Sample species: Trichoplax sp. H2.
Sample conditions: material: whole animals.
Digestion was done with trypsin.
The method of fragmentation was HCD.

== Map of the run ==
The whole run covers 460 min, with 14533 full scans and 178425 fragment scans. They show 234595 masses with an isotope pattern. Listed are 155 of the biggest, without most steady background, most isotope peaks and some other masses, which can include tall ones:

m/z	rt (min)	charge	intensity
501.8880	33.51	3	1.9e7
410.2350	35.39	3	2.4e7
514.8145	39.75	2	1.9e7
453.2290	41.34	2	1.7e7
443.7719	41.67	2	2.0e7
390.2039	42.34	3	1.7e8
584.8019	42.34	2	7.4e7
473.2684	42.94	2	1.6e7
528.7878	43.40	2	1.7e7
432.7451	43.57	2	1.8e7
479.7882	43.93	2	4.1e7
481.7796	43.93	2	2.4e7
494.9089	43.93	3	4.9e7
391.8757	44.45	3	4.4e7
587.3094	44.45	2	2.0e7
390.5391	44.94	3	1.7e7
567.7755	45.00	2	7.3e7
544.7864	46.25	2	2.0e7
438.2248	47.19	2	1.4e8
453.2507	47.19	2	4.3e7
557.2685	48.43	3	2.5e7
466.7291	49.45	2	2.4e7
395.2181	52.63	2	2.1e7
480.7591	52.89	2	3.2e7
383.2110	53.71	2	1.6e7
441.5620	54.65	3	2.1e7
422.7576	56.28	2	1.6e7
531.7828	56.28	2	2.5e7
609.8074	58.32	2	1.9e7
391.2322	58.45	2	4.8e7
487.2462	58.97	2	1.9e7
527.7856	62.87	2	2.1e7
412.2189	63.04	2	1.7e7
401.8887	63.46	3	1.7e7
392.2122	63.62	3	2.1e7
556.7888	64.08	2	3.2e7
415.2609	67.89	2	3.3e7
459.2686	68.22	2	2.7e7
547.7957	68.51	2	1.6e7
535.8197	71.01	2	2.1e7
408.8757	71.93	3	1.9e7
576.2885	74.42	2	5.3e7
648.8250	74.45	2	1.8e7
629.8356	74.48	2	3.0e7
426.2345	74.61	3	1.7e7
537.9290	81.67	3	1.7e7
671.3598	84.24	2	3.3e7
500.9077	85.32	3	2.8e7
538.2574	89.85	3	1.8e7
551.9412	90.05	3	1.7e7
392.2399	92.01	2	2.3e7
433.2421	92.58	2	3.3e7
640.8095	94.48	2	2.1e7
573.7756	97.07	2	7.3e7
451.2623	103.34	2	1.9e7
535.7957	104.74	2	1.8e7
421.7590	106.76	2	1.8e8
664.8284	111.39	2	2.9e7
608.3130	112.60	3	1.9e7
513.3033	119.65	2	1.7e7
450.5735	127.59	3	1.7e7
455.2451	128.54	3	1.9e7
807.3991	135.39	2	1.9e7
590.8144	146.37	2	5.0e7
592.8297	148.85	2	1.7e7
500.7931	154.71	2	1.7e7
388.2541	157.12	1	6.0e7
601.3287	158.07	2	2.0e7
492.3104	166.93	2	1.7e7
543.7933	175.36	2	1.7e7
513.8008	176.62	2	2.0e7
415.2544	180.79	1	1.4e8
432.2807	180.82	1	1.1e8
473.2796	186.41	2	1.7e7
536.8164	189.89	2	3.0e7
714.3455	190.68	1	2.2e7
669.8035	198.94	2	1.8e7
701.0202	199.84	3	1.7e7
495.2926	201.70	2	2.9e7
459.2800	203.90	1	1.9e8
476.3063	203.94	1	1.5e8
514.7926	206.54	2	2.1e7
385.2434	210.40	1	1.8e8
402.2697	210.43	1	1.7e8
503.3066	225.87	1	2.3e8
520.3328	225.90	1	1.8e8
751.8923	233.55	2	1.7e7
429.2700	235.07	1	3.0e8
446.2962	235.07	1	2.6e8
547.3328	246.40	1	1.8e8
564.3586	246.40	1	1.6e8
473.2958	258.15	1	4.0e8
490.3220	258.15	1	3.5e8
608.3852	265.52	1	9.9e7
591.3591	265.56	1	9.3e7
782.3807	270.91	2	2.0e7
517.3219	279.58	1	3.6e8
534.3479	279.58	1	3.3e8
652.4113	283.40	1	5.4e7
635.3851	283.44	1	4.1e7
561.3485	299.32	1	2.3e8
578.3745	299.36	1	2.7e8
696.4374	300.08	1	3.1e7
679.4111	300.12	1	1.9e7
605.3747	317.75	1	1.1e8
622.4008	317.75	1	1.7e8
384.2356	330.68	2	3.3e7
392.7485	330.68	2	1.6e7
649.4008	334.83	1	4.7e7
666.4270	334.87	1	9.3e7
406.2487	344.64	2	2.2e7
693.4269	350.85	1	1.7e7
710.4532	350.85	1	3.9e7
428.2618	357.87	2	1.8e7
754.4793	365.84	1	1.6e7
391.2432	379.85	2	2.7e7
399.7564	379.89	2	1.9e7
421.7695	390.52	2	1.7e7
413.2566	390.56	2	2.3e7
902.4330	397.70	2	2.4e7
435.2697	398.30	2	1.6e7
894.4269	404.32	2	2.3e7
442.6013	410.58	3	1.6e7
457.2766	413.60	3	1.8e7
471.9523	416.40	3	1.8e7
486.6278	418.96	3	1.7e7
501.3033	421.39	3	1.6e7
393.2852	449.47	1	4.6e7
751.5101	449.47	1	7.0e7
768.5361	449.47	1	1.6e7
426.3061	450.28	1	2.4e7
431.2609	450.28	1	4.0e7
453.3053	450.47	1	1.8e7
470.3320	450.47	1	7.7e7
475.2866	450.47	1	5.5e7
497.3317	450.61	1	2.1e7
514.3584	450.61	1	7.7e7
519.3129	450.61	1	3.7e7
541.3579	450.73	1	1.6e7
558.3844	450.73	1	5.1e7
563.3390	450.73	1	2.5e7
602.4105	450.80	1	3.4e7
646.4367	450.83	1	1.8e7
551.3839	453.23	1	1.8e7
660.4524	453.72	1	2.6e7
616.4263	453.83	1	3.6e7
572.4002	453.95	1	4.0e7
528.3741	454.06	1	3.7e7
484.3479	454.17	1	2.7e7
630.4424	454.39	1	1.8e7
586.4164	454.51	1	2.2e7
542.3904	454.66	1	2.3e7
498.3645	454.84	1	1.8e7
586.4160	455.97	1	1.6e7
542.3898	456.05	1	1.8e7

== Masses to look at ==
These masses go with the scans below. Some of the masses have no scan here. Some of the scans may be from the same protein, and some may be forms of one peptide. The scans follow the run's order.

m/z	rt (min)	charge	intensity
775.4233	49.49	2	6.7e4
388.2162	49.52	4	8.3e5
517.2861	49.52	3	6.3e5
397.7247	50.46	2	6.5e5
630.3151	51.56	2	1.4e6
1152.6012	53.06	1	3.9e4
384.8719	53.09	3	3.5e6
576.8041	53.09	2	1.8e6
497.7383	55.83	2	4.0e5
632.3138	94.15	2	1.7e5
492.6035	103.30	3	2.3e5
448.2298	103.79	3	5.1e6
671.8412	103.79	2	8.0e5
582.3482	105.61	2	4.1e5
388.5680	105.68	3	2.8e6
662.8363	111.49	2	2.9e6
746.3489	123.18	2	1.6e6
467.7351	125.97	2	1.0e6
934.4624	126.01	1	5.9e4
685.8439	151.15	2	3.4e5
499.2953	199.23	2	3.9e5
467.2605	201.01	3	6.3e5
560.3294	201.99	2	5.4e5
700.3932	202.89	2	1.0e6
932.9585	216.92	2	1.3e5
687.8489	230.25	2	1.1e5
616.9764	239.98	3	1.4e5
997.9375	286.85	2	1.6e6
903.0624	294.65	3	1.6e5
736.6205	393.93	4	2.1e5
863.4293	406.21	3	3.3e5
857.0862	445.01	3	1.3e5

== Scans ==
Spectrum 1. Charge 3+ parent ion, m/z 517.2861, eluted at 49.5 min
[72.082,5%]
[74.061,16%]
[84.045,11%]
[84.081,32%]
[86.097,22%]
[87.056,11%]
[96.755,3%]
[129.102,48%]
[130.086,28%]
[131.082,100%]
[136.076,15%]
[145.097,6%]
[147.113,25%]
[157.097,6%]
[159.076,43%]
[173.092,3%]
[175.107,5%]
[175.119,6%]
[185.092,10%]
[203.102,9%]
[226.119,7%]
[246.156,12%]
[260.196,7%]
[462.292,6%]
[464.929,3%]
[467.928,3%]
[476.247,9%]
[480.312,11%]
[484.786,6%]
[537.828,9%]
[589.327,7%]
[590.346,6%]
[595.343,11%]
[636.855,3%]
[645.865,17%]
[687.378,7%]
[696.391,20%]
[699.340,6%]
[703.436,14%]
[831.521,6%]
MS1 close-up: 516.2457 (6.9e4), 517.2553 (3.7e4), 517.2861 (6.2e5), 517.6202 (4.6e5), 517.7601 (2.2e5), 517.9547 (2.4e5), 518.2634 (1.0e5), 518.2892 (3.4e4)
Ions assigned: 147.113 -> y1 +K, 74.061 -> y1++, 260.196 -> y2 +L, 462.292 -> y4 +TT, 590.346 -> y5 +Q, 703.436 -> y6 +L, 831.521 -> y7 +K, 480.312 -> y8++ +K, 537.828 -> y9++ +D, 595.343 -> y10++ +D, 645.865 -> y11++ +T, 696.391 -> y12++ +T, 159.076 -> b2 +SA, 129.102 -> y1-H2O, 130.086 -> y1-NH3, 636.855 -> y11-H2O++, 687.378 -> y12-H2O++, 131.082 -> a2, 145.097 -> internal AT-CO, 173.092 -> internal AT, 175.107 -> internal TT-CO, 185.092 -> internal TT-H2O, 203.102 -> internal TT, 84.045 -> Imm-Q-NH3, 84.081 -> Imm-K-NH3, 86.097 -> Imm-L/I
First choice: SATTDDKKLQTTLK, 99%

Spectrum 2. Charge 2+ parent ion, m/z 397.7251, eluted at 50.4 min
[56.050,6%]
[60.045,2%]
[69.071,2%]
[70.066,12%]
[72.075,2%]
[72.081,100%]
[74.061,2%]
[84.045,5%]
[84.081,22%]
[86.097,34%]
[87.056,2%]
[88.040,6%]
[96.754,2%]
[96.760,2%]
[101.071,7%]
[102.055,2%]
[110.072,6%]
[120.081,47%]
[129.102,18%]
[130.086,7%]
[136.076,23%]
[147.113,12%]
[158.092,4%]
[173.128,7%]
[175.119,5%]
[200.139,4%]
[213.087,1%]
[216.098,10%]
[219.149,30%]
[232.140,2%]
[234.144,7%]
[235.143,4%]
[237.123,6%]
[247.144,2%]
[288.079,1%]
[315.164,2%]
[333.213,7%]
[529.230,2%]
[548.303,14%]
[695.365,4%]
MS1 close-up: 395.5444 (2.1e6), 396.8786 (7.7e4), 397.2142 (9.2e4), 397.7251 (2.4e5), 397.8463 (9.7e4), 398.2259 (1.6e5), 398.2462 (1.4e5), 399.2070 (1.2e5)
Ions assigned: 147.113 -> y1 +K, 234.144 -> y2 +S, 333.213 -> y3 +V, 548.303 -> y5 +SQ, 695.365 -> y6 +F, 247.144 -> b2 +VF, 129.102 -> y1-H2O, 130.086 -> y1-NH3, 219.149 -> a2, 216.098 -> internal SQ, 315.164 -> internal SQV, 60.045 -> Imm-S, 72.081 -> Imm-V, 84.045 -> Imm-Q-NH3, 84.081 -> Imm-K-NH3, 101.071 -> Imm-Q, 120.081 -> Imm-F
First choice: VFSQVSK, 98%

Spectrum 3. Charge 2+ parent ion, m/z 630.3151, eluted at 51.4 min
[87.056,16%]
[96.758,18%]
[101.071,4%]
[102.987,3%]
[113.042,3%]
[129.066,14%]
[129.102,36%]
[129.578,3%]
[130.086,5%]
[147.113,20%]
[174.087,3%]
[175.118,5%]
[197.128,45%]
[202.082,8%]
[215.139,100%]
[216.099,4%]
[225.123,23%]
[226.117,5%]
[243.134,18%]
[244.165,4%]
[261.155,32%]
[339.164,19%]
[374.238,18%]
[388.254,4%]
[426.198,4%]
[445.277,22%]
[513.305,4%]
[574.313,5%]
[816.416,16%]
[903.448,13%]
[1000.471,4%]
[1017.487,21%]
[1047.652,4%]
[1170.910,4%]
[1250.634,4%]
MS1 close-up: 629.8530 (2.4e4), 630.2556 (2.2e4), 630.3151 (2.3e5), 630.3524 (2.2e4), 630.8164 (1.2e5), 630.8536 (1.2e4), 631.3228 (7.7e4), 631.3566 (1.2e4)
Ions assigned: 147.113 -> y1 +K, 261.155 -> y2 +N, 374.238 -> y3 +L, 445.277 -> y4 +A, 574.313 -> y5 +E, 816.416 -> y7 +NQ, 903.448 -> y8 +S, 1017.487 -> y9 +N, 243.134 -> b2 +EI, 129.102 -> y1-H2O, 130.086 -> y1-NH3, 1000.471 -> y9-NH3, 225.123 -> b2-H2O, 339.164 -> b3-H2O, 426.198 -> b4-H2O, 215.139 -> a2, 174.087 -> internal NS-CO, 202.082 -> internal NS, 87.056 -> Imm-N, 101.071 -> Imm-Q
First choice: EINSNQEALNK, 99%

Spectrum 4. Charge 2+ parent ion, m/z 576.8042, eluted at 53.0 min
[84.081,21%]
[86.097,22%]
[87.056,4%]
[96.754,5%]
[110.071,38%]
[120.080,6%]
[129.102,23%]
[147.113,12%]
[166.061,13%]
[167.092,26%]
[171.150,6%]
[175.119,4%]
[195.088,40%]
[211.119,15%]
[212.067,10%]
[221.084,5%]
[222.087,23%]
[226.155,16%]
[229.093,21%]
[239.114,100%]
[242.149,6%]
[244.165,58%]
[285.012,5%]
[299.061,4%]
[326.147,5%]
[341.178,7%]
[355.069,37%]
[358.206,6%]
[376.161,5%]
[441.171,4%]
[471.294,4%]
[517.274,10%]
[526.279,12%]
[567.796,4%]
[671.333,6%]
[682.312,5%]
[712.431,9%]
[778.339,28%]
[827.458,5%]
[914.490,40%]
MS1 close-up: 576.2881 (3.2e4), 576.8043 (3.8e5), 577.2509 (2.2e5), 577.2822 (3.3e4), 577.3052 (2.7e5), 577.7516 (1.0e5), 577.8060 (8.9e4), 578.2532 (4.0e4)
Ions assigned: 147.113 -> y1 +K, 244.165 -> y2 +P, 358.206 -> y3 +N, 471.294 -> y4 +L, 712.431 -> y6 +IQ, 827.458 -> y7 +D, 914.490 -> y8 +S, 526.279 -> y9++ +H, 239.114 -> b2 +TH, 326.147 -> b3 +S, 441.171 -> b4 +D, 682.312 -> b6 +IQ, 129.102 -> y1-H2O, 226.155 -> y2-H2O, 341.178 -> y3-NH3, 517.274 -> y9-H2O++, 211.119 -> a2, 567.796 -> precursor-H2O++, 242.149 -> internal IQ, 84.081 -> Imm-K-NH3, 86.097 -> Imm-L/I, 87.056 -> Imm-N, 110.071 -> Imm-H
First choice: THSDIQLNPK, 99%

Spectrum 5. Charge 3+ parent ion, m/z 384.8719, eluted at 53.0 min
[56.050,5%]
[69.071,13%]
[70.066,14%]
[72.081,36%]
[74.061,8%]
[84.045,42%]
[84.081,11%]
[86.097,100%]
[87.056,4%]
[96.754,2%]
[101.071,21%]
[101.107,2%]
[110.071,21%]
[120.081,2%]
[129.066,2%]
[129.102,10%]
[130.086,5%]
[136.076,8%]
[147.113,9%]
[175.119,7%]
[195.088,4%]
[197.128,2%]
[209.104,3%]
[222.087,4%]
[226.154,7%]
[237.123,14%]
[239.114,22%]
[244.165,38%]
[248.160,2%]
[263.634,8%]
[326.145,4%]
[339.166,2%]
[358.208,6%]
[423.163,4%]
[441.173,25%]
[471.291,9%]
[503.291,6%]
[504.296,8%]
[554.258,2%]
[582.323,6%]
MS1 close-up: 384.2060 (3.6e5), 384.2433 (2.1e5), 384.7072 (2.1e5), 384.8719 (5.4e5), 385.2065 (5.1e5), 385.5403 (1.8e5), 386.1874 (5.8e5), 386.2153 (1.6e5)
The same neutral mass as scan 4, at another charge and at about the same time. Recurring here: that scan's b2, b3, b4, y1, y2, y3 and y4.
Ions assigned: 147.113 -> y1 +K, 74.061 -> y1++, 244.165 -> y2 +P, 358.208 -> y3 +N, 471.291 -> y4 +L, 239.114 -> b2 +TH, 326.145 -> b3 +S, 441.173 -> b4 +D, 554.258 -> b5 +I, 129.102 -> y1-H2O, 130.086 -> y1-NH3, 226.154 -> y2-H2O, 582.323 -> y5-NH3, 423.163 -> b4-H2O, 70.066 -> Imm-P, 84.045 -> Imm-Q-NH3, 84.081 -> Imm-K-NH3, 86.097 -> Imm-L/I, 87.056 -> Imm-N, 101.071 -> Imm-Q, 101.107 -> Imm-K, 110.071 -> Imm-H
First choice: THSDIQLNPK, 99%

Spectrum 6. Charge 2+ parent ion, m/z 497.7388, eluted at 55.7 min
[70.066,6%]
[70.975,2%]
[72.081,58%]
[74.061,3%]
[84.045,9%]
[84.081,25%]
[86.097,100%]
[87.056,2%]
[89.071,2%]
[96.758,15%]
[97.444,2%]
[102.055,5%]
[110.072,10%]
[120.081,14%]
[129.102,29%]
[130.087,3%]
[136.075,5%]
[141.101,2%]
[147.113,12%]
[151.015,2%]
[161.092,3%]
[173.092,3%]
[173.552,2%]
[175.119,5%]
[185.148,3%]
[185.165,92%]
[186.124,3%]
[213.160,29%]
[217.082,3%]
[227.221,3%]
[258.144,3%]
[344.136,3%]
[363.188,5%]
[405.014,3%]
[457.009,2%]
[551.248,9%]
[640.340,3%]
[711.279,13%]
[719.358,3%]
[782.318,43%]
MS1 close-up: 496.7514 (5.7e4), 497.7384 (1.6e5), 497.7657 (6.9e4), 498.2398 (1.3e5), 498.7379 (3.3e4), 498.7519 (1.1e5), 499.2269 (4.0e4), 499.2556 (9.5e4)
Ions assigned: 147.113 -> y1 +K, 363.188 -> y3 +SE, 551.248 -> y5 +GM, 711.279 -> y6 +C(cam), 782.318 -> y7 +A, 213.160 -> b2 +VI, 129.102 -> y1-H2O, 130.087 -> y1-NH3, 258.144 -> y2-H2O, 185.165 -> a2, 217.082 -> internal SE, 72.081 -> Imm-V, 84.045 -> Imm-E-H2O, 84.081 -> Imm-K-NH3, 86.097 -> Imm-L/I, 102.055 -> Imm-E
First choice: VIAC(cam)GMSEK, 99%

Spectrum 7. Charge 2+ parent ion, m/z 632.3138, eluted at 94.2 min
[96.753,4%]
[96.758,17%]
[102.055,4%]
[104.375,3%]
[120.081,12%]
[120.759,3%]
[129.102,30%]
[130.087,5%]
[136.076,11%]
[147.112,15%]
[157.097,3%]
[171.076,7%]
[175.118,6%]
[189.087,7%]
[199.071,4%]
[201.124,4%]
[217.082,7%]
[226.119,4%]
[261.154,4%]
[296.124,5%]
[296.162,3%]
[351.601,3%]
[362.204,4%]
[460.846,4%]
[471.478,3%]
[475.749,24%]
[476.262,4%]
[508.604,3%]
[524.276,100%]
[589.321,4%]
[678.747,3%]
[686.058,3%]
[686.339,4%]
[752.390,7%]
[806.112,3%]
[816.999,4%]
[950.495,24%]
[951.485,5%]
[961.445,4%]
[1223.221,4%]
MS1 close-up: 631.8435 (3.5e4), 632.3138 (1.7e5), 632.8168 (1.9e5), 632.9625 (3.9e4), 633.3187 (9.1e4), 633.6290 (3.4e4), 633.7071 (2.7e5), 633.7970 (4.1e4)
Ions assigned: 147.112 -> y1 +K, 261.154 -> y2 +N, 362.204 -> y3 +T, 589.321 -> y5 +NI, 752.390 -> y6 +Y, 950.495 -> y8 +PT, 475.749 -> y8++, 524.276 -> y9++ +P, 217.082 -> b2 +ES, 129.102 -> y1-H2O, 130.087 -> y1-NH3, 199.071 -> b2-H2O, 296.124 -> b3-H2O, 102.055 -> a1, 189.087 -> a2, 296.162 -> internal PPT, 136.076 -> Imm-Y
First choice: ESPPTYNITNK, 99%

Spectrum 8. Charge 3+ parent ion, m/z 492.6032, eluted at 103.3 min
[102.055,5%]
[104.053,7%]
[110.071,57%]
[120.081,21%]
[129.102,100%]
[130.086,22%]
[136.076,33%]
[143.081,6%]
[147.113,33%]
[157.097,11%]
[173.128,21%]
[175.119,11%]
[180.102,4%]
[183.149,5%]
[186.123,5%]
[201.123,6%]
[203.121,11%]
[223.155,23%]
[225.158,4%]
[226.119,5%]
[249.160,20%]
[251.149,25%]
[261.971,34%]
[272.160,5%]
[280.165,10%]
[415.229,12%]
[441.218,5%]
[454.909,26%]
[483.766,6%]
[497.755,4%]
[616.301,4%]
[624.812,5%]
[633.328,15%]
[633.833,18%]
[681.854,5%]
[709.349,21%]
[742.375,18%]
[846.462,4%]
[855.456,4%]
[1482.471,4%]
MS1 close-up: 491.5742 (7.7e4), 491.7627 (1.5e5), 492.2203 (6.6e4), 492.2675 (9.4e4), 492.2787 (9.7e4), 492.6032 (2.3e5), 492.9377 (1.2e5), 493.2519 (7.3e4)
Ions assigned: 147.113 -> y1 +K, 415.229 -> y4 +PGN, 616.301 -> y6 +NS, 441.218 -> y8++ +HQ, 497.755 -> y9++ +L, 633.328 -> y12++ +SIA, 681.854 -> y13++ +P, 454.909 -> y13+++, 129.102 -> y1-H2O, 130.086 -> y1-NH3, 624.812 -> y12-NH3++, 280.165 -> b3-H2O, 183.149 -> a2, 272.160 -> internal SIA, 110.071 -> Imm-H, 633.833 -> y12++ isotope
First choice: LPSIALHQNSPGNK, 99%

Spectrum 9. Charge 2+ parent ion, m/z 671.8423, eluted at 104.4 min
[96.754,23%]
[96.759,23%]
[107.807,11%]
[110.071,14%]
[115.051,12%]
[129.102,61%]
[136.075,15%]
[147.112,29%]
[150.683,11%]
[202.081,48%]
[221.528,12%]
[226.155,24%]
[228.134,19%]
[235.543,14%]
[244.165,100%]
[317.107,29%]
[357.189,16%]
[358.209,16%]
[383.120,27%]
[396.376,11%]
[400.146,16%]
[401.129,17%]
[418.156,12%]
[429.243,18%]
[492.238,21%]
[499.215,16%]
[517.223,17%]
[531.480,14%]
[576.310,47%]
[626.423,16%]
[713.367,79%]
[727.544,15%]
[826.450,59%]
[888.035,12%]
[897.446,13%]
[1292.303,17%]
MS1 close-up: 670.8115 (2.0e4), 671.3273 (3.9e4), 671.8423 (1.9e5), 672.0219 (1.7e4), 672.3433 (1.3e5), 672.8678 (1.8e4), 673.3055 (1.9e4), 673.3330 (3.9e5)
Ions assigned: 147.112 -> y1 +K, 244.165 -> y2 +P, 358.209 -> y3 +N, 429.243 -> y4 +A, 576.310 -> y5 +F, 713.367 -> y6 +H, 357.189 -> y6++, 826.450 -> y7 +I, 202.081 -> b2 +SN, 317.107 -> b3 +D, 418.156 -> b4 +T, 517.223 -> b5 +V, 129.102 -> y1-H2O, 226.155 -> y2-H2O, 400.146 -> b4-H2O, 401.129 -> b4-NH3, 499.215 -> b5-H2O, 110.071 -> Imm-H
First choice: SNDTVIHFANPK, 99%

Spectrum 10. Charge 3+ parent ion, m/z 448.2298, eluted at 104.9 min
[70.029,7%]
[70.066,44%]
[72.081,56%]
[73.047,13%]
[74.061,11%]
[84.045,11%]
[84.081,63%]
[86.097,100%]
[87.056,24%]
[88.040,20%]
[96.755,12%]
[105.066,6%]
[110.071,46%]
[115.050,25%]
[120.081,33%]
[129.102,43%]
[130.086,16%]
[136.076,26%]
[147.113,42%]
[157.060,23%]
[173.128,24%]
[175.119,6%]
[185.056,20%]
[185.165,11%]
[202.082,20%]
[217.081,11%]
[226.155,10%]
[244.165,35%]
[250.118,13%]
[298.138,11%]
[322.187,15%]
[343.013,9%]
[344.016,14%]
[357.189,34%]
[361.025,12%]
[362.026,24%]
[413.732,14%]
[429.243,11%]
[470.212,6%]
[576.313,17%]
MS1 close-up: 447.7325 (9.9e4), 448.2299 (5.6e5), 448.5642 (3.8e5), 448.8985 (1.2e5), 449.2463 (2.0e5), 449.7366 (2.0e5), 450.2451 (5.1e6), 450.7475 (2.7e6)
Same neutral mass as scan 9, at another charge and at about the same time. Shared peaks include that scan's b2, y1, y2, y4, y5 and y6++.
Ions assigned: 147.113 -> y1 +K, 74.061 -> y1++, 244.165 -> y2 +P, 429.243 -> y4 +AN, 576.313 -> y5 +F, 357.189 -> y6++ +H, 413.732 -> y7++ +I, 202.082 -> b2 +SN, 129.102 -> y1-H2O, 130.086 -> y1-NH3, 226.155 -> y2-H2O, 185.056 -> b2-NH3, 217.081 -> internal DT, 470.212 -> internal HFAN, 70.066 -> Imm-P, 72.081 -> Imm-V, 84.081 -> Imm-K-NH3, 86.097 -> Imm-L/I, 87.056 -> Imm-N, 88.040 -> Imm-D, 110.071 -> Imm-H, 120.081 -> Imm-F
First choice: SNDTVIHFANPK, 99%

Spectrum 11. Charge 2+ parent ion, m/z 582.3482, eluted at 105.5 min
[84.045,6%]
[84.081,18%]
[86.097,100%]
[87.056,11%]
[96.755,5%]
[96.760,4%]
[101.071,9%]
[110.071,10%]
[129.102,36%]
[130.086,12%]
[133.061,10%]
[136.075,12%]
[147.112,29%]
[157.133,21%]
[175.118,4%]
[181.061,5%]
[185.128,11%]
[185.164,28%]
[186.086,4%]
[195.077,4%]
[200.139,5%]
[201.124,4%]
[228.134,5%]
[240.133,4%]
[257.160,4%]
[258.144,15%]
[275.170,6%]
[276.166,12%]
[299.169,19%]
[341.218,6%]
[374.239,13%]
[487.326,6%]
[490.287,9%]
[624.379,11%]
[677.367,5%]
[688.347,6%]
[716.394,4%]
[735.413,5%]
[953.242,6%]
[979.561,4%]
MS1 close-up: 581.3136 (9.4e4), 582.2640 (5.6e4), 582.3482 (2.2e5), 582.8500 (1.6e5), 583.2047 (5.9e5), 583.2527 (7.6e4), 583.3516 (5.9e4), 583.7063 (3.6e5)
Ions assigned: 147.112 -> y1 +K, 275.170 -> y2 +Q, 374.239 -> y3 +V, 487.326 -> y4 +L, 624.379 -> y5 +H, 979.561 -> y8 +NLQ, 490.287 -> y8++, 185.128 -> b2 +LA, 299.169 -> b3 +N, 677.367 -> b6 +LQH, 129.102 -> y1-H2O, 130.086 -> y1-NH3, 257.160 -> y2-H2O, 258.144 -> y2-NH3, 735.413 -> y6-NH3, 157.133 -> a2, 186.086 -> internal AN, 200.139 -> internal NL-CO, 228.134 -> internal NL, 341.218 -> internal LVQ, 84.045 -> Imm-Q-NH3, 84.081 -> Imm-K-NH3, 86.097 -> Imm-L/I, 87.056 -> Imm-N, 101.071 -> Imm-Q, 110.071 -> Imm-H
First choice: LANLQHLVQK, 99%

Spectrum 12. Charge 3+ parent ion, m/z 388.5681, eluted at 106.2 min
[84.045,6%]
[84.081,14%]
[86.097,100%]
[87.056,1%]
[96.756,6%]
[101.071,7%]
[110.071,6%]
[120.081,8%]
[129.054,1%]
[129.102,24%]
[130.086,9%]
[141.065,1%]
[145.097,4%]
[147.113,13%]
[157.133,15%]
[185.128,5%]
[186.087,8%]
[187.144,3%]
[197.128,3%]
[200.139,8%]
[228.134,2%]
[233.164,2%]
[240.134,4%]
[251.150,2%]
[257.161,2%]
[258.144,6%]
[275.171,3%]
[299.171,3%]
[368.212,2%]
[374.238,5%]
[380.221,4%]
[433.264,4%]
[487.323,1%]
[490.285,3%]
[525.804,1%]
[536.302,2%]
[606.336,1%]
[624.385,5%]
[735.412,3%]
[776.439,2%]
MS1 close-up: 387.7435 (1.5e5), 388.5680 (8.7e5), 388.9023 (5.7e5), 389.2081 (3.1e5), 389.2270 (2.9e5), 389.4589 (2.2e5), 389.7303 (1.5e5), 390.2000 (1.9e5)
The same neutral mass as scan 11, at another charge. The peaks in common include scan 11's b2, b3, y1, y2, y3, y4, y5 and y8++.
Ions assigned: 147.113 -> y1 +K, 275.171 -> y2 +Q, 374.238 -> y3 +V, 487.323 -> y4 +L, 624.385 -> y5 +H, 433.264 -> y7++ +LQ, 490.285 -> y8++ +N, 525.804 -> y9++ +A, 185.128 -> b2 +LA, 299.171 -> b3 +N, 129.102 -> y1-H2O, 130.086 -> y1-NH3, 257.161 -> y2-H2O, 258.144 -> y2-NH3, 735.412 -> y6-NH3, 368.212 -> y6-NH3++, 157.133 -> a2, 186.087 -> internal AN, 200.139 -> internal NL-CO, 228.134 -> internal NL, 251.150 -> internal HL, 84.045 -> Imm-Q-NH3, 84.081 -> Imm-K-NH3, 86.097 -> Imm-L/I, 87.056 -> Imm-N, 101.071 -> Imm-Q, 110.071 -> Imm-H
First choice: LANLQHLVQK, 99%

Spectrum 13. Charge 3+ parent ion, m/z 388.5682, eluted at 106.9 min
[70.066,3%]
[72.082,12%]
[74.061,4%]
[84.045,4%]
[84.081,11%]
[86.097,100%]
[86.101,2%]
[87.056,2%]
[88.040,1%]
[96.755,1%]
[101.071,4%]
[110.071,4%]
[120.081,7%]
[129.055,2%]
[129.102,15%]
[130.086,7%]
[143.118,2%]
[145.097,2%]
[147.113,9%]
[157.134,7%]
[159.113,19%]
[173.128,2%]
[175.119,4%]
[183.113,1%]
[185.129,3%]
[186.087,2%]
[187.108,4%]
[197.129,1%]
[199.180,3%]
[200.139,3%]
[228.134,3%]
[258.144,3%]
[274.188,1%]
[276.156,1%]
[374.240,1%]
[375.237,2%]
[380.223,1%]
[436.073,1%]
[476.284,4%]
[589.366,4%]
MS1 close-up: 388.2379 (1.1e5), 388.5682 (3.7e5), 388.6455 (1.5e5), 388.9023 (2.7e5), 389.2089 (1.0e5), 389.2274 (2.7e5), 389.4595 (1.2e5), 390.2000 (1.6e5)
Same precursor as scan 12. Recurring here: that scan's b2, y1 and y3.
Ions assigned: 147.113 -> y1 +K, 74.061 -> y1++, 374.240 -> y3 +VQ, 185.129 -> b2 +LA, 129.102 -> y1-H2O, 130.086 -> y1-NH3, 258.144 -> y2-NH3, 157.134 -> a2, 186.087 -> internal AN, 200.139 -> internal NL-CO, 228.134 -> internal NL, 72.082 -> Imm-V, 84.045 -> Imm-Q-NH3, 84.081 -> Imm-K-NH3, 86.097 -> Imm-L/I, 87.056 -> Imm-N, 101.071 -> Imm-Q, 110.071 -> Imm-H
First choice: LANLQHLVQK, 80%

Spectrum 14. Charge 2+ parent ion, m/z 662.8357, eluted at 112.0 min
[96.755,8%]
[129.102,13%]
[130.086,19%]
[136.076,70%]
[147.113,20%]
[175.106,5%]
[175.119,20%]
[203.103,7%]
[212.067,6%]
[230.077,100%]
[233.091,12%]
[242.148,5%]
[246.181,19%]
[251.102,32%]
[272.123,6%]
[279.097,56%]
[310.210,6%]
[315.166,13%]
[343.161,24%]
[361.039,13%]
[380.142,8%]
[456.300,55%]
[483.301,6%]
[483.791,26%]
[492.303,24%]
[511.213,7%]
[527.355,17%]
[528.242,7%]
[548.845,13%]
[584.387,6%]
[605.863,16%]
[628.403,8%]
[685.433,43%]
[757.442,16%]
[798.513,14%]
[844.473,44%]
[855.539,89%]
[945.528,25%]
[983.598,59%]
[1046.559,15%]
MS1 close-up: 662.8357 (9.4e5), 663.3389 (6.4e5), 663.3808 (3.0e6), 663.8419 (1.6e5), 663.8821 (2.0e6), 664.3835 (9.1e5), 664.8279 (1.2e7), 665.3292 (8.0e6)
Ions assigned: 147.113 -> y1 +K, 246.181 -> y2 +V, 527.355 -> y5 +API, 628.403 -> y6 +T, 757.442 -> y7 +E, 844.473 -> y8 +S, 945.528 -> y9 +T, 1046.559 -> y10 +T, 279.097 -> b2 +YD, 380.142 -> b3 +T, 129.102 -> y1-H2O, 130.086 -> y1-NH3, 251.102 -> a2, 310.210 -> internal PIV, 136.076 -> Imm-Y
First choice: YDTTSETAPIVK, 99%

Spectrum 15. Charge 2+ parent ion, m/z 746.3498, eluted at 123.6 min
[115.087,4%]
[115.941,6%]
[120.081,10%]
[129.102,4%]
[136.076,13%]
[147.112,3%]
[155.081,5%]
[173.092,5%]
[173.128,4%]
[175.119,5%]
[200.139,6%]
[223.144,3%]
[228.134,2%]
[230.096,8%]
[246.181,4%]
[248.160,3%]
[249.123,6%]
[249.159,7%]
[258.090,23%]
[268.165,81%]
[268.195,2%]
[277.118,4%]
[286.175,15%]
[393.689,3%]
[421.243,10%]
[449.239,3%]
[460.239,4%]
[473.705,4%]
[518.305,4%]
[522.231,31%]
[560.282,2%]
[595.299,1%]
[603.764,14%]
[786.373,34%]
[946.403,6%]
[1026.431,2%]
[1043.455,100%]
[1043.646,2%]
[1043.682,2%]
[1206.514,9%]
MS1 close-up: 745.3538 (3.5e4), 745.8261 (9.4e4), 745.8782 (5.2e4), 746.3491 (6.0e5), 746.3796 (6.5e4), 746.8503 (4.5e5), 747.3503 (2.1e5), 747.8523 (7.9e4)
Ions assigned: 175.119 -> y1 +R, 560.282 -> y5, 786.373 -> y7 +PE, 393.689 -> y7++, 946.403 -> y8 +C(cam), 473.705 -> y8++, 1043.455 -> y9 +P, 522.231 -> y9++, 1206.514 -> y10 +Y, 603.764 -> y10++, 173.092 -> b2 +AT, 286.175 -> b3 +L, 449.239 -> b4 +Y, 1026.431 -> y9-NH3, 155.081 -> b2-H2O, 268.165 -> b3-H2O, 421.243 -> a4, 230.096 -> internal PC(cam)-CO, 258.090 -> internal PC(cam), 136.076 -> Imm-Y
First choice: ATLYPC(cam)PENAAER, 99%

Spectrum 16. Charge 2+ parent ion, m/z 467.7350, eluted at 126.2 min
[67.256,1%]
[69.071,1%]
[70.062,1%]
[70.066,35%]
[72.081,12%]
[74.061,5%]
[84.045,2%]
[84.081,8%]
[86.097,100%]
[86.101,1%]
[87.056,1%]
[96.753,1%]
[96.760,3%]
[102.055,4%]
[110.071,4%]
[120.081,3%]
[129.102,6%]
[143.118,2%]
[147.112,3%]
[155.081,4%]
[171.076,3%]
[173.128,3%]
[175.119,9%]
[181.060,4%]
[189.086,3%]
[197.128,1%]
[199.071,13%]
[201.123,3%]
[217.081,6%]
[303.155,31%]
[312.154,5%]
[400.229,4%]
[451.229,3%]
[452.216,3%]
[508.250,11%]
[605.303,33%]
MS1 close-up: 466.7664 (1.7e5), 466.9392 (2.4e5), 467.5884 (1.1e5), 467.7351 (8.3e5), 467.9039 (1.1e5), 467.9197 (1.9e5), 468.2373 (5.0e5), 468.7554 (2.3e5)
Ions assigned: 175.119 -> y1 +R, 451.229 -> y3 +FE, 508.250 -> y4 +G, 605.303 -> y5 +P, 303.155 -> y5++, 217.081 -> b2 +ES, 199.071 -> b2-H2O, 312.154 -> b3-H2O, 102.055 -> a1, 189.086 -> a2, 155.081 -> internal PG, 173.128 -> internal SL-CO, 201.123 -> internal SL, 70.066 -> Imm-P, 84.045 -> Imm-E-H2O, 86.097 -> Imm-L/I, 120.081 -> Imm-F
First choice: ESLPGFER, 85%

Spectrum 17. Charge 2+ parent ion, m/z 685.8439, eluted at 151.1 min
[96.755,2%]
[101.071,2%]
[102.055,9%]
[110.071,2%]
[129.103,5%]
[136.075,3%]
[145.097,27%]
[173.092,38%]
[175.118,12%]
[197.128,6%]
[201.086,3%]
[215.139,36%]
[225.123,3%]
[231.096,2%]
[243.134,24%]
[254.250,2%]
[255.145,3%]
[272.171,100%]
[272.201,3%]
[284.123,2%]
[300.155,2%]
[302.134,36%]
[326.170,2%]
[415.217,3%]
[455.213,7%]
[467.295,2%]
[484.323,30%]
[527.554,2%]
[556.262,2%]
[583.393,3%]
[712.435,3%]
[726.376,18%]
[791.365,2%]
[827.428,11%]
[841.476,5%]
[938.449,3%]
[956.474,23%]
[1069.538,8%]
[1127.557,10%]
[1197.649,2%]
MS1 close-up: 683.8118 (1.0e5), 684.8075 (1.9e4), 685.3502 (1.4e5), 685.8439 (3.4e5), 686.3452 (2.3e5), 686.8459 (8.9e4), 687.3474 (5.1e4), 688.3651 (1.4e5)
Ions assigned: 175.118 -> y1 +R, 272.171 -> y2 +P, 726.376 -> y6, 827.428 -> y7 +T, 956.474 -> y8 +E, 173.092 -> b2 +TA, 302.134 -> b3 +E, 415.217 -> b4 +I, 255.145 -> y2-NH3, 938.449 -> y8-H2O, 284.123 -> b3-H2O, 145.097 -> a2, 201.086 -> internal AE, 215.139 -> internal EI-CO, 225.123 -> internal EI-H2O, 231.096 -> internal ET, 243.134 -> internal EI, 455.213 -> internal PLED, 102.055 -> Imm-E
First choice: TAEIETPLEDPR, 99%

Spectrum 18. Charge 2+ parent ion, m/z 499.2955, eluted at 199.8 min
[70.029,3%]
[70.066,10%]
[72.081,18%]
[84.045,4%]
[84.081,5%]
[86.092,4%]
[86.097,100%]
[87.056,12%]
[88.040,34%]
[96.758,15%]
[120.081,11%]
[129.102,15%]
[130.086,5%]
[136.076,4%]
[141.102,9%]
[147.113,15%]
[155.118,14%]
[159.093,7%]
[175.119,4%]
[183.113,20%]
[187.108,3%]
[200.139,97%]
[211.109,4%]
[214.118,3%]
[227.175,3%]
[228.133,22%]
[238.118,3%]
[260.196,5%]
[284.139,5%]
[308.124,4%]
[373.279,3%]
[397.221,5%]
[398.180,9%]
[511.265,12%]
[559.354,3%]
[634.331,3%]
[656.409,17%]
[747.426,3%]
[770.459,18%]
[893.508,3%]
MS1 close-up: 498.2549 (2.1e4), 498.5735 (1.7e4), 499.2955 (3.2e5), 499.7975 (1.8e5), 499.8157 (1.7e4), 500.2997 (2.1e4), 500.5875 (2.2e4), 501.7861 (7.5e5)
Ions assigned: 147.113 -> y1 +K, 260.196 -> y2 +I, 373.279 -> y3 +I, 559.354 -> y4 +W, 656.409 -> y5 +P, 770.459 -> y6 +N, 228.133 -> b2 +NI, 129.102 -> y1-H2O, 130.086 -> y1-NH3, 211.109 -> b2-NH3, 87.056 -> a1, 200.139 -> a2, 227.175 -> internal II, 284.139 -> internal PW, 397.221 -> internal PWI, 398.180 -> internal NPW, 511.265 -> internal INPW, 70.066 -> Imm-P, 84.081 -> Imm-K-NH3, 86.097 -> Imm-L/I, 159.093 -> Imm-W
First choice: NINPWIIK, 99%

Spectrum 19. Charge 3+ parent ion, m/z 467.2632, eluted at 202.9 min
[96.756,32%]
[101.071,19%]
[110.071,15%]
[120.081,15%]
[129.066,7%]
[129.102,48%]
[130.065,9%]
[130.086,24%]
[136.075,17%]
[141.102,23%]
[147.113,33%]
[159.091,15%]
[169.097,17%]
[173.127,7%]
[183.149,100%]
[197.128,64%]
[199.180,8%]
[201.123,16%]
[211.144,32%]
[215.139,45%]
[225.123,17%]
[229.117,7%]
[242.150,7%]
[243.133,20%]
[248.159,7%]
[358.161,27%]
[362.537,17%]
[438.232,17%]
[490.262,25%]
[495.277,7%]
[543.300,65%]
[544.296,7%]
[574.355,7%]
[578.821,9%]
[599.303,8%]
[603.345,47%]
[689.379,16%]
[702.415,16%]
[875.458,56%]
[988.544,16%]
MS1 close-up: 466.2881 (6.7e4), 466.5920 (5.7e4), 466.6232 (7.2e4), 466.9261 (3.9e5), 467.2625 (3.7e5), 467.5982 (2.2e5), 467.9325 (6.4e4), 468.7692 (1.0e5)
Ions assigned: 147.113 -> y1 +K, 248.159 -> y2 +T, 490.262 -> y4 +NQ, 603.345 -> y5 +L, 702.415 -> y6 +V, 243.133 -> b2 +IE, 358.161 -> b3 +D, 599.303 -> b5 +LQ, 129.102 -> y1-H2O, 130.086 -> y1-NH3, 225.123 -> b2-H2O, 215.139 -> a2, 101.071 -> Imm-Q
First choice: IEDLQVVLNQTK, 99%

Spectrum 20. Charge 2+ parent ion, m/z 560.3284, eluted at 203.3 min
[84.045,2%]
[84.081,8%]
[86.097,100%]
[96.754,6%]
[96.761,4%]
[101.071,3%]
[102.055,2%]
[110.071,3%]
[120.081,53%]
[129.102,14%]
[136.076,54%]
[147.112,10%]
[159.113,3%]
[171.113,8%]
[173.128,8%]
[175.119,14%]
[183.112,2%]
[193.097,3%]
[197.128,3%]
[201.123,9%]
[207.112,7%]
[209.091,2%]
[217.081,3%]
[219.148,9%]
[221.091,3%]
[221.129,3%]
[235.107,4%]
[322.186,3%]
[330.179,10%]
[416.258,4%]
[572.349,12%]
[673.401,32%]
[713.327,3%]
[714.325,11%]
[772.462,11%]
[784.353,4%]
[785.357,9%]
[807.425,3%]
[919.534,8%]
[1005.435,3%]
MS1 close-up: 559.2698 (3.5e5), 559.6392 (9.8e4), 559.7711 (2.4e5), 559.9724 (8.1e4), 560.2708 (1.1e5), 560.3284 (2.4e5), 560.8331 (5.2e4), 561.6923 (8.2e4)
Ions assigned: 175.119 -> y1 +R, 416.258 -> y3 +IQ, 572.349 -> y5 +GV, 673.401 -> y6 +T, 772.462 -> y7 +V, 919.534 -> y8 +F, 201.123 -> b2 +LS, 183.112 -> b2-H2O, 330.179 -> b3-H2O, 173.128 -> a2, 207.112 -> internal SF-CO, 235.107 -> internal SF, 84.045 -> Imm-Q-NH3, 86.097 -> Imm-L/I, 101.071 -> Imm-Q, 120.081 -> Imm-F
First choice: LSFVTGVIQR, 99%

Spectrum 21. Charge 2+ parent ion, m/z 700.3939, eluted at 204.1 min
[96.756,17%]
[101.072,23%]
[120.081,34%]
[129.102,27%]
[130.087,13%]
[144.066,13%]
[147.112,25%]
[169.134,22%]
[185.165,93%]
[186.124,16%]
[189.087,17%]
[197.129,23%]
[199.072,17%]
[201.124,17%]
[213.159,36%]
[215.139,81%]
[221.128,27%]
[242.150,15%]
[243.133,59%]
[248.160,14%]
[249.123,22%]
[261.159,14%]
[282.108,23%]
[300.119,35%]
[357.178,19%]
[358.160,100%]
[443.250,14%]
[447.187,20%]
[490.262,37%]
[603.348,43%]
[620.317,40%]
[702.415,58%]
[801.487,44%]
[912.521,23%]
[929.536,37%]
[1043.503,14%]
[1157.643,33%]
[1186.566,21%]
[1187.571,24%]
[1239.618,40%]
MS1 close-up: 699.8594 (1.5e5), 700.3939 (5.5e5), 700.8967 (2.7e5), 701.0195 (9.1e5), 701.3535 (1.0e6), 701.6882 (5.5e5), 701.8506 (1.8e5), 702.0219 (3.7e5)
The same neutral mass as scan 19, in a different charge state. The peaks in common include that scan's b2, b3, y1, y2, y4, y5 and y6.
Ions assigned: 147.112 -> y1 +K, 248.160 -> y2 +T, 490.262 -> y4 +NQ, 603.348 -> y5 +L, 702.415 -> y6 +V, 801.487 -> y7 +V, 929.536 -> y8 +Q, 1157.643 -> y10 +DL, 243.133 -> b2 +IE, 358.160 -> b3 +D, 129.102 -> y1-H2O, 130.087 -> y1-NH3, 912.521 -> y8-NH3, 215.139 -> a2, 185.165 -> internal VL-CO, 213.159 -> internal VL, 242.150 -> internal LQ, 357.178 -> internal DLQ, 101.072 -> Imm-Q
First choice: IEDLQVVLNQTK, 99%

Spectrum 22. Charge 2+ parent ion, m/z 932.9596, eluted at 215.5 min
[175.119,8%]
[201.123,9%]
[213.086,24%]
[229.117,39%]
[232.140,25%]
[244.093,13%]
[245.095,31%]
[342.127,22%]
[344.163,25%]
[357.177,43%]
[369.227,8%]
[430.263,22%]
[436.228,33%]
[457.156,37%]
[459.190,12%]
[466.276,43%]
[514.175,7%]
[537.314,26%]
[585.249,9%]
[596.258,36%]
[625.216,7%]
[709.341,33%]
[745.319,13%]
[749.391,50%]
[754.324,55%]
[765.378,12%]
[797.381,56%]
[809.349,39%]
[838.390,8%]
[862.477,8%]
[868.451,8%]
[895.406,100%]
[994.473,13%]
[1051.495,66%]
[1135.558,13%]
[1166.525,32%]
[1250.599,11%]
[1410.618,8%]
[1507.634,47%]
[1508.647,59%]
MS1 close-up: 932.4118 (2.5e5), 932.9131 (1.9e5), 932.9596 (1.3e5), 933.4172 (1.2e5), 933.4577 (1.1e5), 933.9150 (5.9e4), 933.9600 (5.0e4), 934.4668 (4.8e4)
Ions assigned: 175.119 -> y1 +R, 369.227 -> y3 +PP, 466.276 -> y4 +P, 537.314 -> y5 +A, 749.391 -> y7 +PD, 862.477 -> y8 +I, 1250.599 -> y12, 797.381 -> y15++ +PM(ox)V, 765.378 -> y15-CH4SO++, 344.163 -> internal PM(ox)V, 459.190 -> internal PM(ox)VD
First choice: ASIPM(ox)VDTGDIPDAPPPR, 99%
Probably mixed in: IDQPDEDGVGELC(cam)GFGR [z=2] - 229.117 -> b2, 232.140 -> y2, 357.177 -> b3, 436.228 -> y4, 596.258 -> y5, 709.341 -> y6, 838.390 -> y7, 895.406 -> y8, 994.473 -> y9, 1051.495 -> y10, 1166.525 -> y11

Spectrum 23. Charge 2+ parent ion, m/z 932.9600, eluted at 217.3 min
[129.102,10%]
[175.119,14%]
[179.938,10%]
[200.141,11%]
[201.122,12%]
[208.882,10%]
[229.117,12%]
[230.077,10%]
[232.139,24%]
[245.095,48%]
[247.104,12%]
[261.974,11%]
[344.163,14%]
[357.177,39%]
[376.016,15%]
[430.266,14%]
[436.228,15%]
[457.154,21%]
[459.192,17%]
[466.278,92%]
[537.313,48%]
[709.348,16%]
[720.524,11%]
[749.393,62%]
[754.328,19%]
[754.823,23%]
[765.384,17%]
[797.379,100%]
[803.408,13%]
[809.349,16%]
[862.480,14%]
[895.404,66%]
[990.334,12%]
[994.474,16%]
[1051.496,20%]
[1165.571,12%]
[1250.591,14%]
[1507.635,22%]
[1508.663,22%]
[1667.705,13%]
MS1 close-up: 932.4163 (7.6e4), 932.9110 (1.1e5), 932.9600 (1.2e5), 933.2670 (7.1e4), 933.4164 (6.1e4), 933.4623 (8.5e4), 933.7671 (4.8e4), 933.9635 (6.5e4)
Same precursor as scan 22, but 2 min later. Recurring here: that scan's y1, y4, y5, y7, y8, y12 and y15++.
Ions assigned: 175.119 -> y1 +R, 466.278 -> y4 +PPP, 537.313 -> y5 +A, 749.393 -> y7 +PD, 862.480 -> y8 +I, 1250.591 -> y12, 797.379 -> y15++ +PM(ox)V, 765.384 -> y15-CH4SO++, 344.163 -> internal PM(ox)V, 459.192 -> internal PM(ox)VD
First choice: ASIPM(ox)VDTGDIPDAPPPR, 90%
Probably mixed in: IDQPDEDGVGELC(cam)GFGR [z=2] - 229.117 -> b2, 232.139 -> y2, 357.177 -> b3, 436.228 -> y4, 709.348 -> y6, 895.404 -> y8, 994.474 -> y9, 1051.496 -> y10, 1507.635 -> y14

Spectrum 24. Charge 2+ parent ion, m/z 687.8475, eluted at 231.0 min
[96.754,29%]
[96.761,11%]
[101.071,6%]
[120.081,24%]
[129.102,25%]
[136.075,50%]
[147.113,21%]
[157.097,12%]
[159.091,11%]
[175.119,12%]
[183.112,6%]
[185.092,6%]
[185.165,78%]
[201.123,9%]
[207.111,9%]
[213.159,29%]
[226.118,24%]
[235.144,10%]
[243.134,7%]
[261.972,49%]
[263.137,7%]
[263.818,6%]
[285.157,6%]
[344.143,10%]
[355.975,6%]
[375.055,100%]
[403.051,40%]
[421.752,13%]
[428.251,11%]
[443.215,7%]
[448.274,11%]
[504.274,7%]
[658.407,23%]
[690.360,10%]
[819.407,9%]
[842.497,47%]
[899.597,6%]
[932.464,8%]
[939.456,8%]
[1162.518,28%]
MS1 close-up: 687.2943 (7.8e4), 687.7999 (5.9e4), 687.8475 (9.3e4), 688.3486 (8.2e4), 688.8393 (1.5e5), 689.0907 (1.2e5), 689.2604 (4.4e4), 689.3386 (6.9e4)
Ions assigned: 175.119 -> y1 +R, 504.274 -> y4 +SIE, 690.360 -> y5 +W, 819.407 -> y6 +E, 1162.518 -> y9 +DDI, 213.159 -> b2 +VI, 443.215 -> b4 +DD, 185.165 -> a2, 344.143 -> internal IDD, 159.091 -> Imm-W
First choice: VIDDIEWSIER, 99%

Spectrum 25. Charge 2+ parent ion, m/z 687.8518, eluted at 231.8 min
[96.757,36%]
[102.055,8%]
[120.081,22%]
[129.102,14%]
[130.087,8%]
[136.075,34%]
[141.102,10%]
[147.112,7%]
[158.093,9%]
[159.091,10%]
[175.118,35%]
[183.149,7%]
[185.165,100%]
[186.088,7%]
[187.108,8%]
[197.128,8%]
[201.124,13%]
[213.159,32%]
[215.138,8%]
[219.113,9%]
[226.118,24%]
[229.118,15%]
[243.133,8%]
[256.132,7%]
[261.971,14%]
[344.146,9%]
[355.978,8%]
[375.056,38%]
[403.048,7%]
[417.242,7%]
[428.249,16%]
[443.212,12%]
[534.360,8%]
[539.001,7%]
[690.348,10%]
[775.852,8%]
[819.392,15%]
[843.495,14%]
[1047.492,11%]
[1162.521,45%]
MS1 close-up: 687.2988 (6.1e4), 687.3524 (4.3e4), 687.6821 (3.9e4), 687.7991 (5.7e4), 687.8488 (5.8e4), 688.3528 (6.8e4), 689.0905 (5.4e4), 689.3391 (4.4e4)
The same precursor as scan 24. The peaks in common include that scan's b2, b4, y1, y5, y6 and y9.
Ions assigned: 175.118 -> y1 +R, 417.242 -> y3 +IE, 690.348 -> y5 +WS, 819.392 -> y6 +E, 1047.492 -> y8 +DI, 1162.521 -> y9 +D, 213.159 -> b2 +VI, 443.212 -> b4 +DD, 158.093 -> y1-NH3, 185.165 -> a2, 201.124 -> internal SI, 215.138 -> internal IE-CO, 229.118 -> internal ID, 243.133 -> internal IE, 102.055 -> Imm-E, 159.091 -> Imm-W
First choice: VIDDIEWSIER, 99%

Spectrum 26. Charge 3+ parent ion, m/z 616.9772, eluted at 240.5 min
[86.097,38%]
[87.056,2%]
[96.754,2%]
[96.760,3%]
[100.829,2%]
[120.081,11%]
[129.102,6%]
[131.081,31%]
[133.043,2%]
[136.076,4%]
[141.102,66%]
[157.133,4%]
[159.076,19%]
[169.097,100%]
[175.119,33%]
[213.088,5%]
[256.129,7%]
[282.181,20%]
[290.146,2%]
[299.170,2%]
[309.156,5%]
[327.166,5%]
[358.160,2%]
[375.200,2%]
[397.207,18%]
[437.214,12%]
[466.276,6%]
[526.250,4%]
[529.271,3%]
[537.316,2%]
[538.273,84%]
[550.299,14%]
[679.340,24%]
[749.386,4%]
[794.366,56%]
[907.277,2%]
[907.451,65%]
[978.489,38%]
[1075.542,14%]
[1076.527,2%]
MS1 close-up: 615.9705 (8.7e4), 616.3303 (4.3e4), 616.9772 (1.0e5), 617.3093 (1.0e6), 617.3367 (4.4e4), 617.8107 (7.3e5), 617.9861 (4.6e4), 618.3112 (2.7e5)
Relative to scan 22, this peptide measures about 15.99 Da lighter. Shared peaks include that scan's y1, y4, y5 and y7.
Ions assigned: 175.119 -> y1 +R, 466.276 -> y4 +PPP, 537.316 -> y5 +A, 749.386 -> y7 +PD, 375.200 -> y7++, 159.076 -> b2 +AS, 131.081 -> a2, 86.097 -> Imm-L/I
First choice: ASIPMVDTGDIPDAPPPR, 90%
Probably mixed in: SAPALDELFDR [z=2] - 256.129 -> b3, 290.146 -> y2, 327.166 -> b4, 437.214 -> y3, 550.299 -> y4, 679.340 -> y5, 794.366 -> y6, 907.451 -> y7, 978.489 -> y8, 1075.542 -> y9

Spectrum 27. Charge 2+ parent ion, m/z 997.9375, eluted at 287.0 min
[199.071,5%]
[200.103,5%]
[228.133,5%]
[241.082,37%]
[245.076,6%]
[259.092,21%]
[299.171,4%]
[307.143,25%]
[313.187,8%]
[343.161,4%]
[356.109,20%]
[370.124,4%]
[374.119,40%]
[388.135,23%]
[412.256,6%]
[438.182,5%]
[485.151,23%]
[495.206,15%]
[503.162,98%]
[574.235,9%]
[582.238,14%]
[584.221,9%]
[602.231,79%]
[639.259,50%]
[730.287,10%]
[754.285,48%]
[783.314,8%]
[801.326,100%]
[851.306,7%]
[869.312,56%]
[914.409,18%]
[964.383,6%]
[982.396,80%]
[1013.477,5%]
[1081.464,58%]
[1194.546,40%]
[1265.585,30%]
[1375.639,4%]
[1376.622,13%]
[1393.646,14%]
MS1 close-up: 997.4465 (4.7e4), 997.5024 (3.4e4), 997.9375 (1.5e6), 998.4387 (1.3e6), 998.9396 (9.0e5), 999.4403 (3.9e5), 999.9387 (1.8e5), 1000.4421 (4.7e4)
Ions assigned: none made
First choice: unassigned

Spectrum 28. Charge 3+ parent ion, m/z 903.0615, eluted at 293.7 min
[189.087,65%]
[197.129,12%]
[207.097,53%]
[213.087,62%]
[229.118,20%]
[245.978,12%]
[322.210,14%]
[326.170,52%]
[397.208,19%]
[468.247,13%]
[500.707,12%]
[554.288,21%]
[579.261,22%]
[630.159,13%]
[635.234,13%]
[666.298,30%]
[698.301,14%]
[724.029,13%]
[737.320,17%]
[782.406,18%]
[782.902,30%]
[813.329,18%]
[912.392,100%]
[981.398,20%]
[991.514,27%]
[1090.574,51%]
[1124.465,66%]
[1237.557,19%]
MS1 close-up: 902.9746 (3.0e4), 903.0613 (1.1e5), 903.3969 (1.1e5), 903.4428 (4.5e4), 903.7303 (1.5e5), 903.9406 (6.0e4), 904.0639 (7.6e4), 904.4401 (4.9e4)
Ions assigned: 207.097 -> y2 +ST, 579.261 -> y5 +KDE, 666.298 -> y6 +S, 737.320 -> y7 +A, 981.398 -> y9 +DE, 397.208 -> b4, 468.247 -> b5 +A, 698.301 -> b7 +DD, 813.329 -> b8 +D, 912.392 -> b9 +V, 1124.465 -> b11 +PD, 1237.557 -> b12 +L, 189.087 -> y2-H2O, 197.129 -> internal PV, 213.087 -> internal PD, 229.118 -> internal VE, 326.170 -> internal PVE
First choice: APVEADDDVPDLVENFDEASKDEST, 99%

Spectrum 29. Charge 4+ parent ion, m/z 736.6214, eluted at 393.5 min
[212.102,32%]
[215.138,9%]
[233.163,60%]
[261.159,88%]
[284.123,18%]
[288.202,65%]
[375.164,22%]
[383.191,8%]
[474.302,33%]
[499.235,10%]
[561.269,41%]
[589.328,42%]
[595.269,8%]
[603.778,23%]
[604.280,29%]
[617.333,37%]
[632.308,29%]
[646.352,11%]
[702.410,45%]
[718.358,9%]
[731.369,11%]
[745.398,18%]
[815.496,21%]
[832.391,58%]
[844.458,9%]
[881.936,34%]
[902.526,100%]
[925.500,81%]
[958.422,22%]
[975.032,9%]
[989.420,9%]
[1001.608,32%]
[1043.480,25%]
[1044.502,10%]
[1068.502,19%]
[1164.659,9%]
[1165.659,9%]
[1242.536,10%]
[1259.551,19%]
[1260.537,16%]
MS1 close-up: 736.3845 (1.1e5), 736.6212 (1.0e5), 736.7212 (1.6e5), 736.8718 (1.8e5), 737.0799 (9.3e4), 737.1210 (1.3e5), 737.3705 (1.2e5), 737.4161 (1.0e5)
Ions assigned: 561.269 -> y7, 632.308 -> y8 +A, 745.398 -> y9 +L, 844.458 -> y10 +V, 731.369 -> y15++, 881.936 -> y18++ +STL, 1068.502 -> b9
First choice: FPTDYPLYAISTLDDHHIVLAGGGGSAR, 90%

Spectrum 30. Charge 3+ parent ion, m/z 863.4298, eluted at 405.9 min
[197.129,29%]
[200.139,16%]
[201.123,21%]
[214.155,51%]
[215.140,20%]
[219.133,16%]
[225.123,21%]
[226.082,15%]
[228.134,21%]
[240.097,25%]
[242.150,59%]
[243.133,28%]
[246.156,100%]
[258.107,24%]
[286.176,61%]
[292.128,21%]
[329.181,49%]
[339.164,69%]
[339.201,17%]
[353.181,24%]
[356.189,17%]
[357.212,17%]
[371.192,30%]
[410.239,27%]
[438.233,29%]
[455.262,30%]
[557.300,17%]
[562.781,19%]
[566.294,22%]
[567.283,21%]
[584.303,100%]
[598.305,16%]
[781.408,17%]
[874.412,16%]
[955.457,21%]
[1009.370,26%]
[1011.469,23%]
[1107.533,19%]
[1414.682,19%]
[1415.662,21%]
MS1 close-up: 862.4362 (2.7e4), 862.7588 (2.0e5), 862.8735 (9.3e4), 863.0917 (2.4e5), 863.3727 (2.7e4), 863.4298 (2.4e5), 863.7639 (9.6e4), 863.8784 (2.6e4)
Ions assigned: 219.133 -> y2 +LS, 242.150 -> b2 +QI, 356.189 -> b3 +N, 455.262 -> b4 +V, 584.303 -> b5 +E, 1011.469 -> b10, 201.123 -> y2-H2O, 329.181 -> y3-H2O, 225.123 -> b2-NH3, 339.164 -> b3-NH3, 438.233 -> b4-NH3, 566.294 -> b5-H2O, 567.283 -> b5-NH3, 1107.533 -> b11-NH3, 214.155 -> a2, 200.139 -> internal IN-CO, 215.140 -> internal LE-CO, 228.134 -> internal IN, 240.097 -> internal EQ-H2O, 243.133 -> internal LE, 258.107 -> internal EQ, 353.181 -> internal LEQ-H2O, 371.192 -> internal LEQ
First choice: QINVEPDGTGLSC(cam)SLAQNILEQLS at M+2, 85%

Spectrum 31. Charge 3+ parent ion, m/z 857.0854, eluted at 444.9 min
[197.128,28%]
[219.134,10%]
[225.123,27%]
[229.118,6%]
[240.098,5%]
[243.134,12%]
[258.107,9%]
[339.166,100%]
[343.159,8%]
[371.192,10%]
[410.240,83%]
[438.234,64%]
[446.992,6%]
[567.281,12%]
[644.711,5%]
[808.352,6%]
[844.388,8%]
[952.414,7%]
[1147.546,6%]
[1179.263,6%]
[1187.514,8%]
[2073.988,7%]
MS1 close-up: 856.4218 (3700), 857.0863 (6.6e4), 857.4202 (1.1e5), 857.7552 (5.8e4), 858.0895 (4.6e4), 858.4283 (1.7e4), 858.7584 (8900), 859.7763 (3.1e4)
Ions assigned: 219.134 -> y2 +LS, 225.123 -> b2 +(pyro)-QI, 339.166 -> b3 +N, 438.234 -> b4 +V, 567.281 -> b5 +E, 197.128 -> a2, 410.240 -> a4, 229.118 -> internal VE, 240.098 -> internal EQ-H2O, 243.134 -> internal LE, 258.107 -> internal EQ, 343.159 -> internal NVE, 371.192 -> internal LEQ
First choice: (pyro)-QINVEPDGTGLSC(cam)SLAQNILEQLS, 60%

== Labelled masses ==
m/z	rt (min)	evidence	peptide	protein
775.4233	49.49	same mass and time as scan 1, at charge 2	SATTDDKKLQTTLK	Transcription factor BTF3 (B3S3N5)
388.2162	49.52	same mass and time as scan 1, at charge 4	SATTDDKKLQTTLK	Transcription factor BTF3 (B3S3N5)
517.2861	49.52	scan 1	SATTDDKKLQTTLK	Transcription factor BTF3 (B3S3N5)
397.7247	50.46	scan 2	VFSQVSK	Uncharacterized protein (B3S197)
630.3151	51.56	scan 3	EINSNQEALNK	V-type proton ATPase subunit a (B3RPL7)
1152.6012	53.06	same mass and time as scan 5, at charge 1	THSDIQLNPK	V-type proton ATPase subunit a (B3RPL7)
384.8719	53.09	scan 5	THSDIQLNPK	V-type proton ATPase subunit a (B3RPL7)
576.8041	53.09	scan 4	THSDIQLNPK	V-type proton ATPase subunit a (B3RPL7)
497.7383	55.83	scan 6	VIAC(cam)GMSEK	Uncharacterized protein (B3S197)
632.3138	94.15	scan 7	ESPPTYNITNK	V-type proton ATPase subunit a (B3RPL7)
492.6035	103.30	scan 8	LPSIALHQNSPGNK	Peroxiredoxin-5 (B3RM02)
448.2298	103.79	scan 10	SNDTVIHFANPK	Transcription factor BTF3 (B3S3N5)
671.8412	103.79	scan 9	SNDTVIHFANPK	Transcription factor BTF3 (B3S3N5)
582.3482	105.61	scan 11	LANLQHLVQK	Transcription factor BTF3 (B3S3N5)
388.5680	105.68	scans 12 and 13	LANLQHLVQK	Transcription factor BTF3 (B3S3N5)
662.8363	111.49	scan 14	YDTTSETAPIVK	V-type proton ATPase subunit a (B3RPL7)
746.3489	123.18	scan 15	ATLYPC(cam)PENAAER	V-type proton ATPase subunit a (B3RPL7)
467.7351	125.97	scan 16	ESLPGFER	V-type proton ATPase subunit a (B3RPL7)
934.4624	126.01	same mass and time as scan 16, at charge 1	ESLPGFER	V-type proton ATPase subunit a (B3RPL7)
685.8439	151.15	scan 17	TAEIETPLEDPR	V-type proton ATPase subunit a (B3RPL7)
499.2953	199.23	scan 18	NINPWIIK	V-type proton ATPase subunit a (B3RPL7)
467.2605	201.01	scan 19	IEDLQVVLNQTK	V-type proton ATPase subunit a (B3RPL7)
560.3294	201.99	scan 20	LSFVTGVIQR	V-type proton ATPase subunit a (B3RPL7)
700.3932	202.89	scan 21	IEDLQVVLNQTK	V-type proton ATPase subunit a (B3RPL7)
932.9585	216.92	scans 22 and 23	ASIPM(ox)VDTGDIPDAPPPR	V-type proton ATPase subunit a (B3RPL7)
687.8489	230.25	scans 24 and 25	VIDDIEWSIER	Uncharacterized protein (B3S7W9)
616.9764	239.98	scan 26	ASIPMVDTGDIPDAPPPR	V-type proton ATPase subunit a (B3RPL7)
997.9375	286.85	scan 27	unknown	-
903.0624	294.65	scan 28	APVEADDDVPDLVENFDEASKDEST	Transcription factor BTF3 (B3S3N5)
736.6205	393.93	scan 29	FPTDYPLYAISTLDDHHIVLAGGGGSAR	Uncharacterized protein (B3S197)
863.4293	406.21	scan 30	QINVEPDGTGLSC(cam)SLAQNILEQLS at M+2	Peroxiredoxin-5 (B3RM02)
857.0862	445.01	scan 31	(pyro)-QINVEPDGTGLSC(cam)SLAQNILEQLS (uncertain)	Peroxiredoxin-5 (B3RM02), if the peptide is right

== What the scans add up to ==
- Scans 1, 9, 10, 11, 12 and 28: 4 peptides of Transcription factor BTF3 (TRIADDRAFT_64133, B3S3N5, Trichoplax adhaerens). These scans cover residues 34-47, 65-76, 113-122 and 132-156 of its 156 residues. Scan 13 may belong here too.
- Scans 2, 6 and 29: 3 peptides of Uncharacterized protein (TRIADDRAFT_64094, B3S197, Trichoplax adhaerens). These scans cover residues 7-34, 80-88 and 117-123 of its 397 residues.
- Scans 3, 4, 5, 7, 14, 15, 16, 17, 18, 19, 20, 21, 22, 23 and 26: 11 peptides of V-type proton ATPase subunit a (TRIADDRAFT_63669, B3RPL7, Trichoplax adhaerens). These scans cover residues 75-92, 110-120, 174-191, 205-216, 248-260, 271-282, 295-302, 365-375, 498-507 and 677-688 of its 836 residues.
- Scans 8 and 30: 2 peptides of Peroxiredoxin-5 (TRIADDRAFT_18263, B3RM02, Trichoplax adhaerens). These scans cover residues 29-42 and 157-180 of its 180 residues. Scan 31 may belong here too.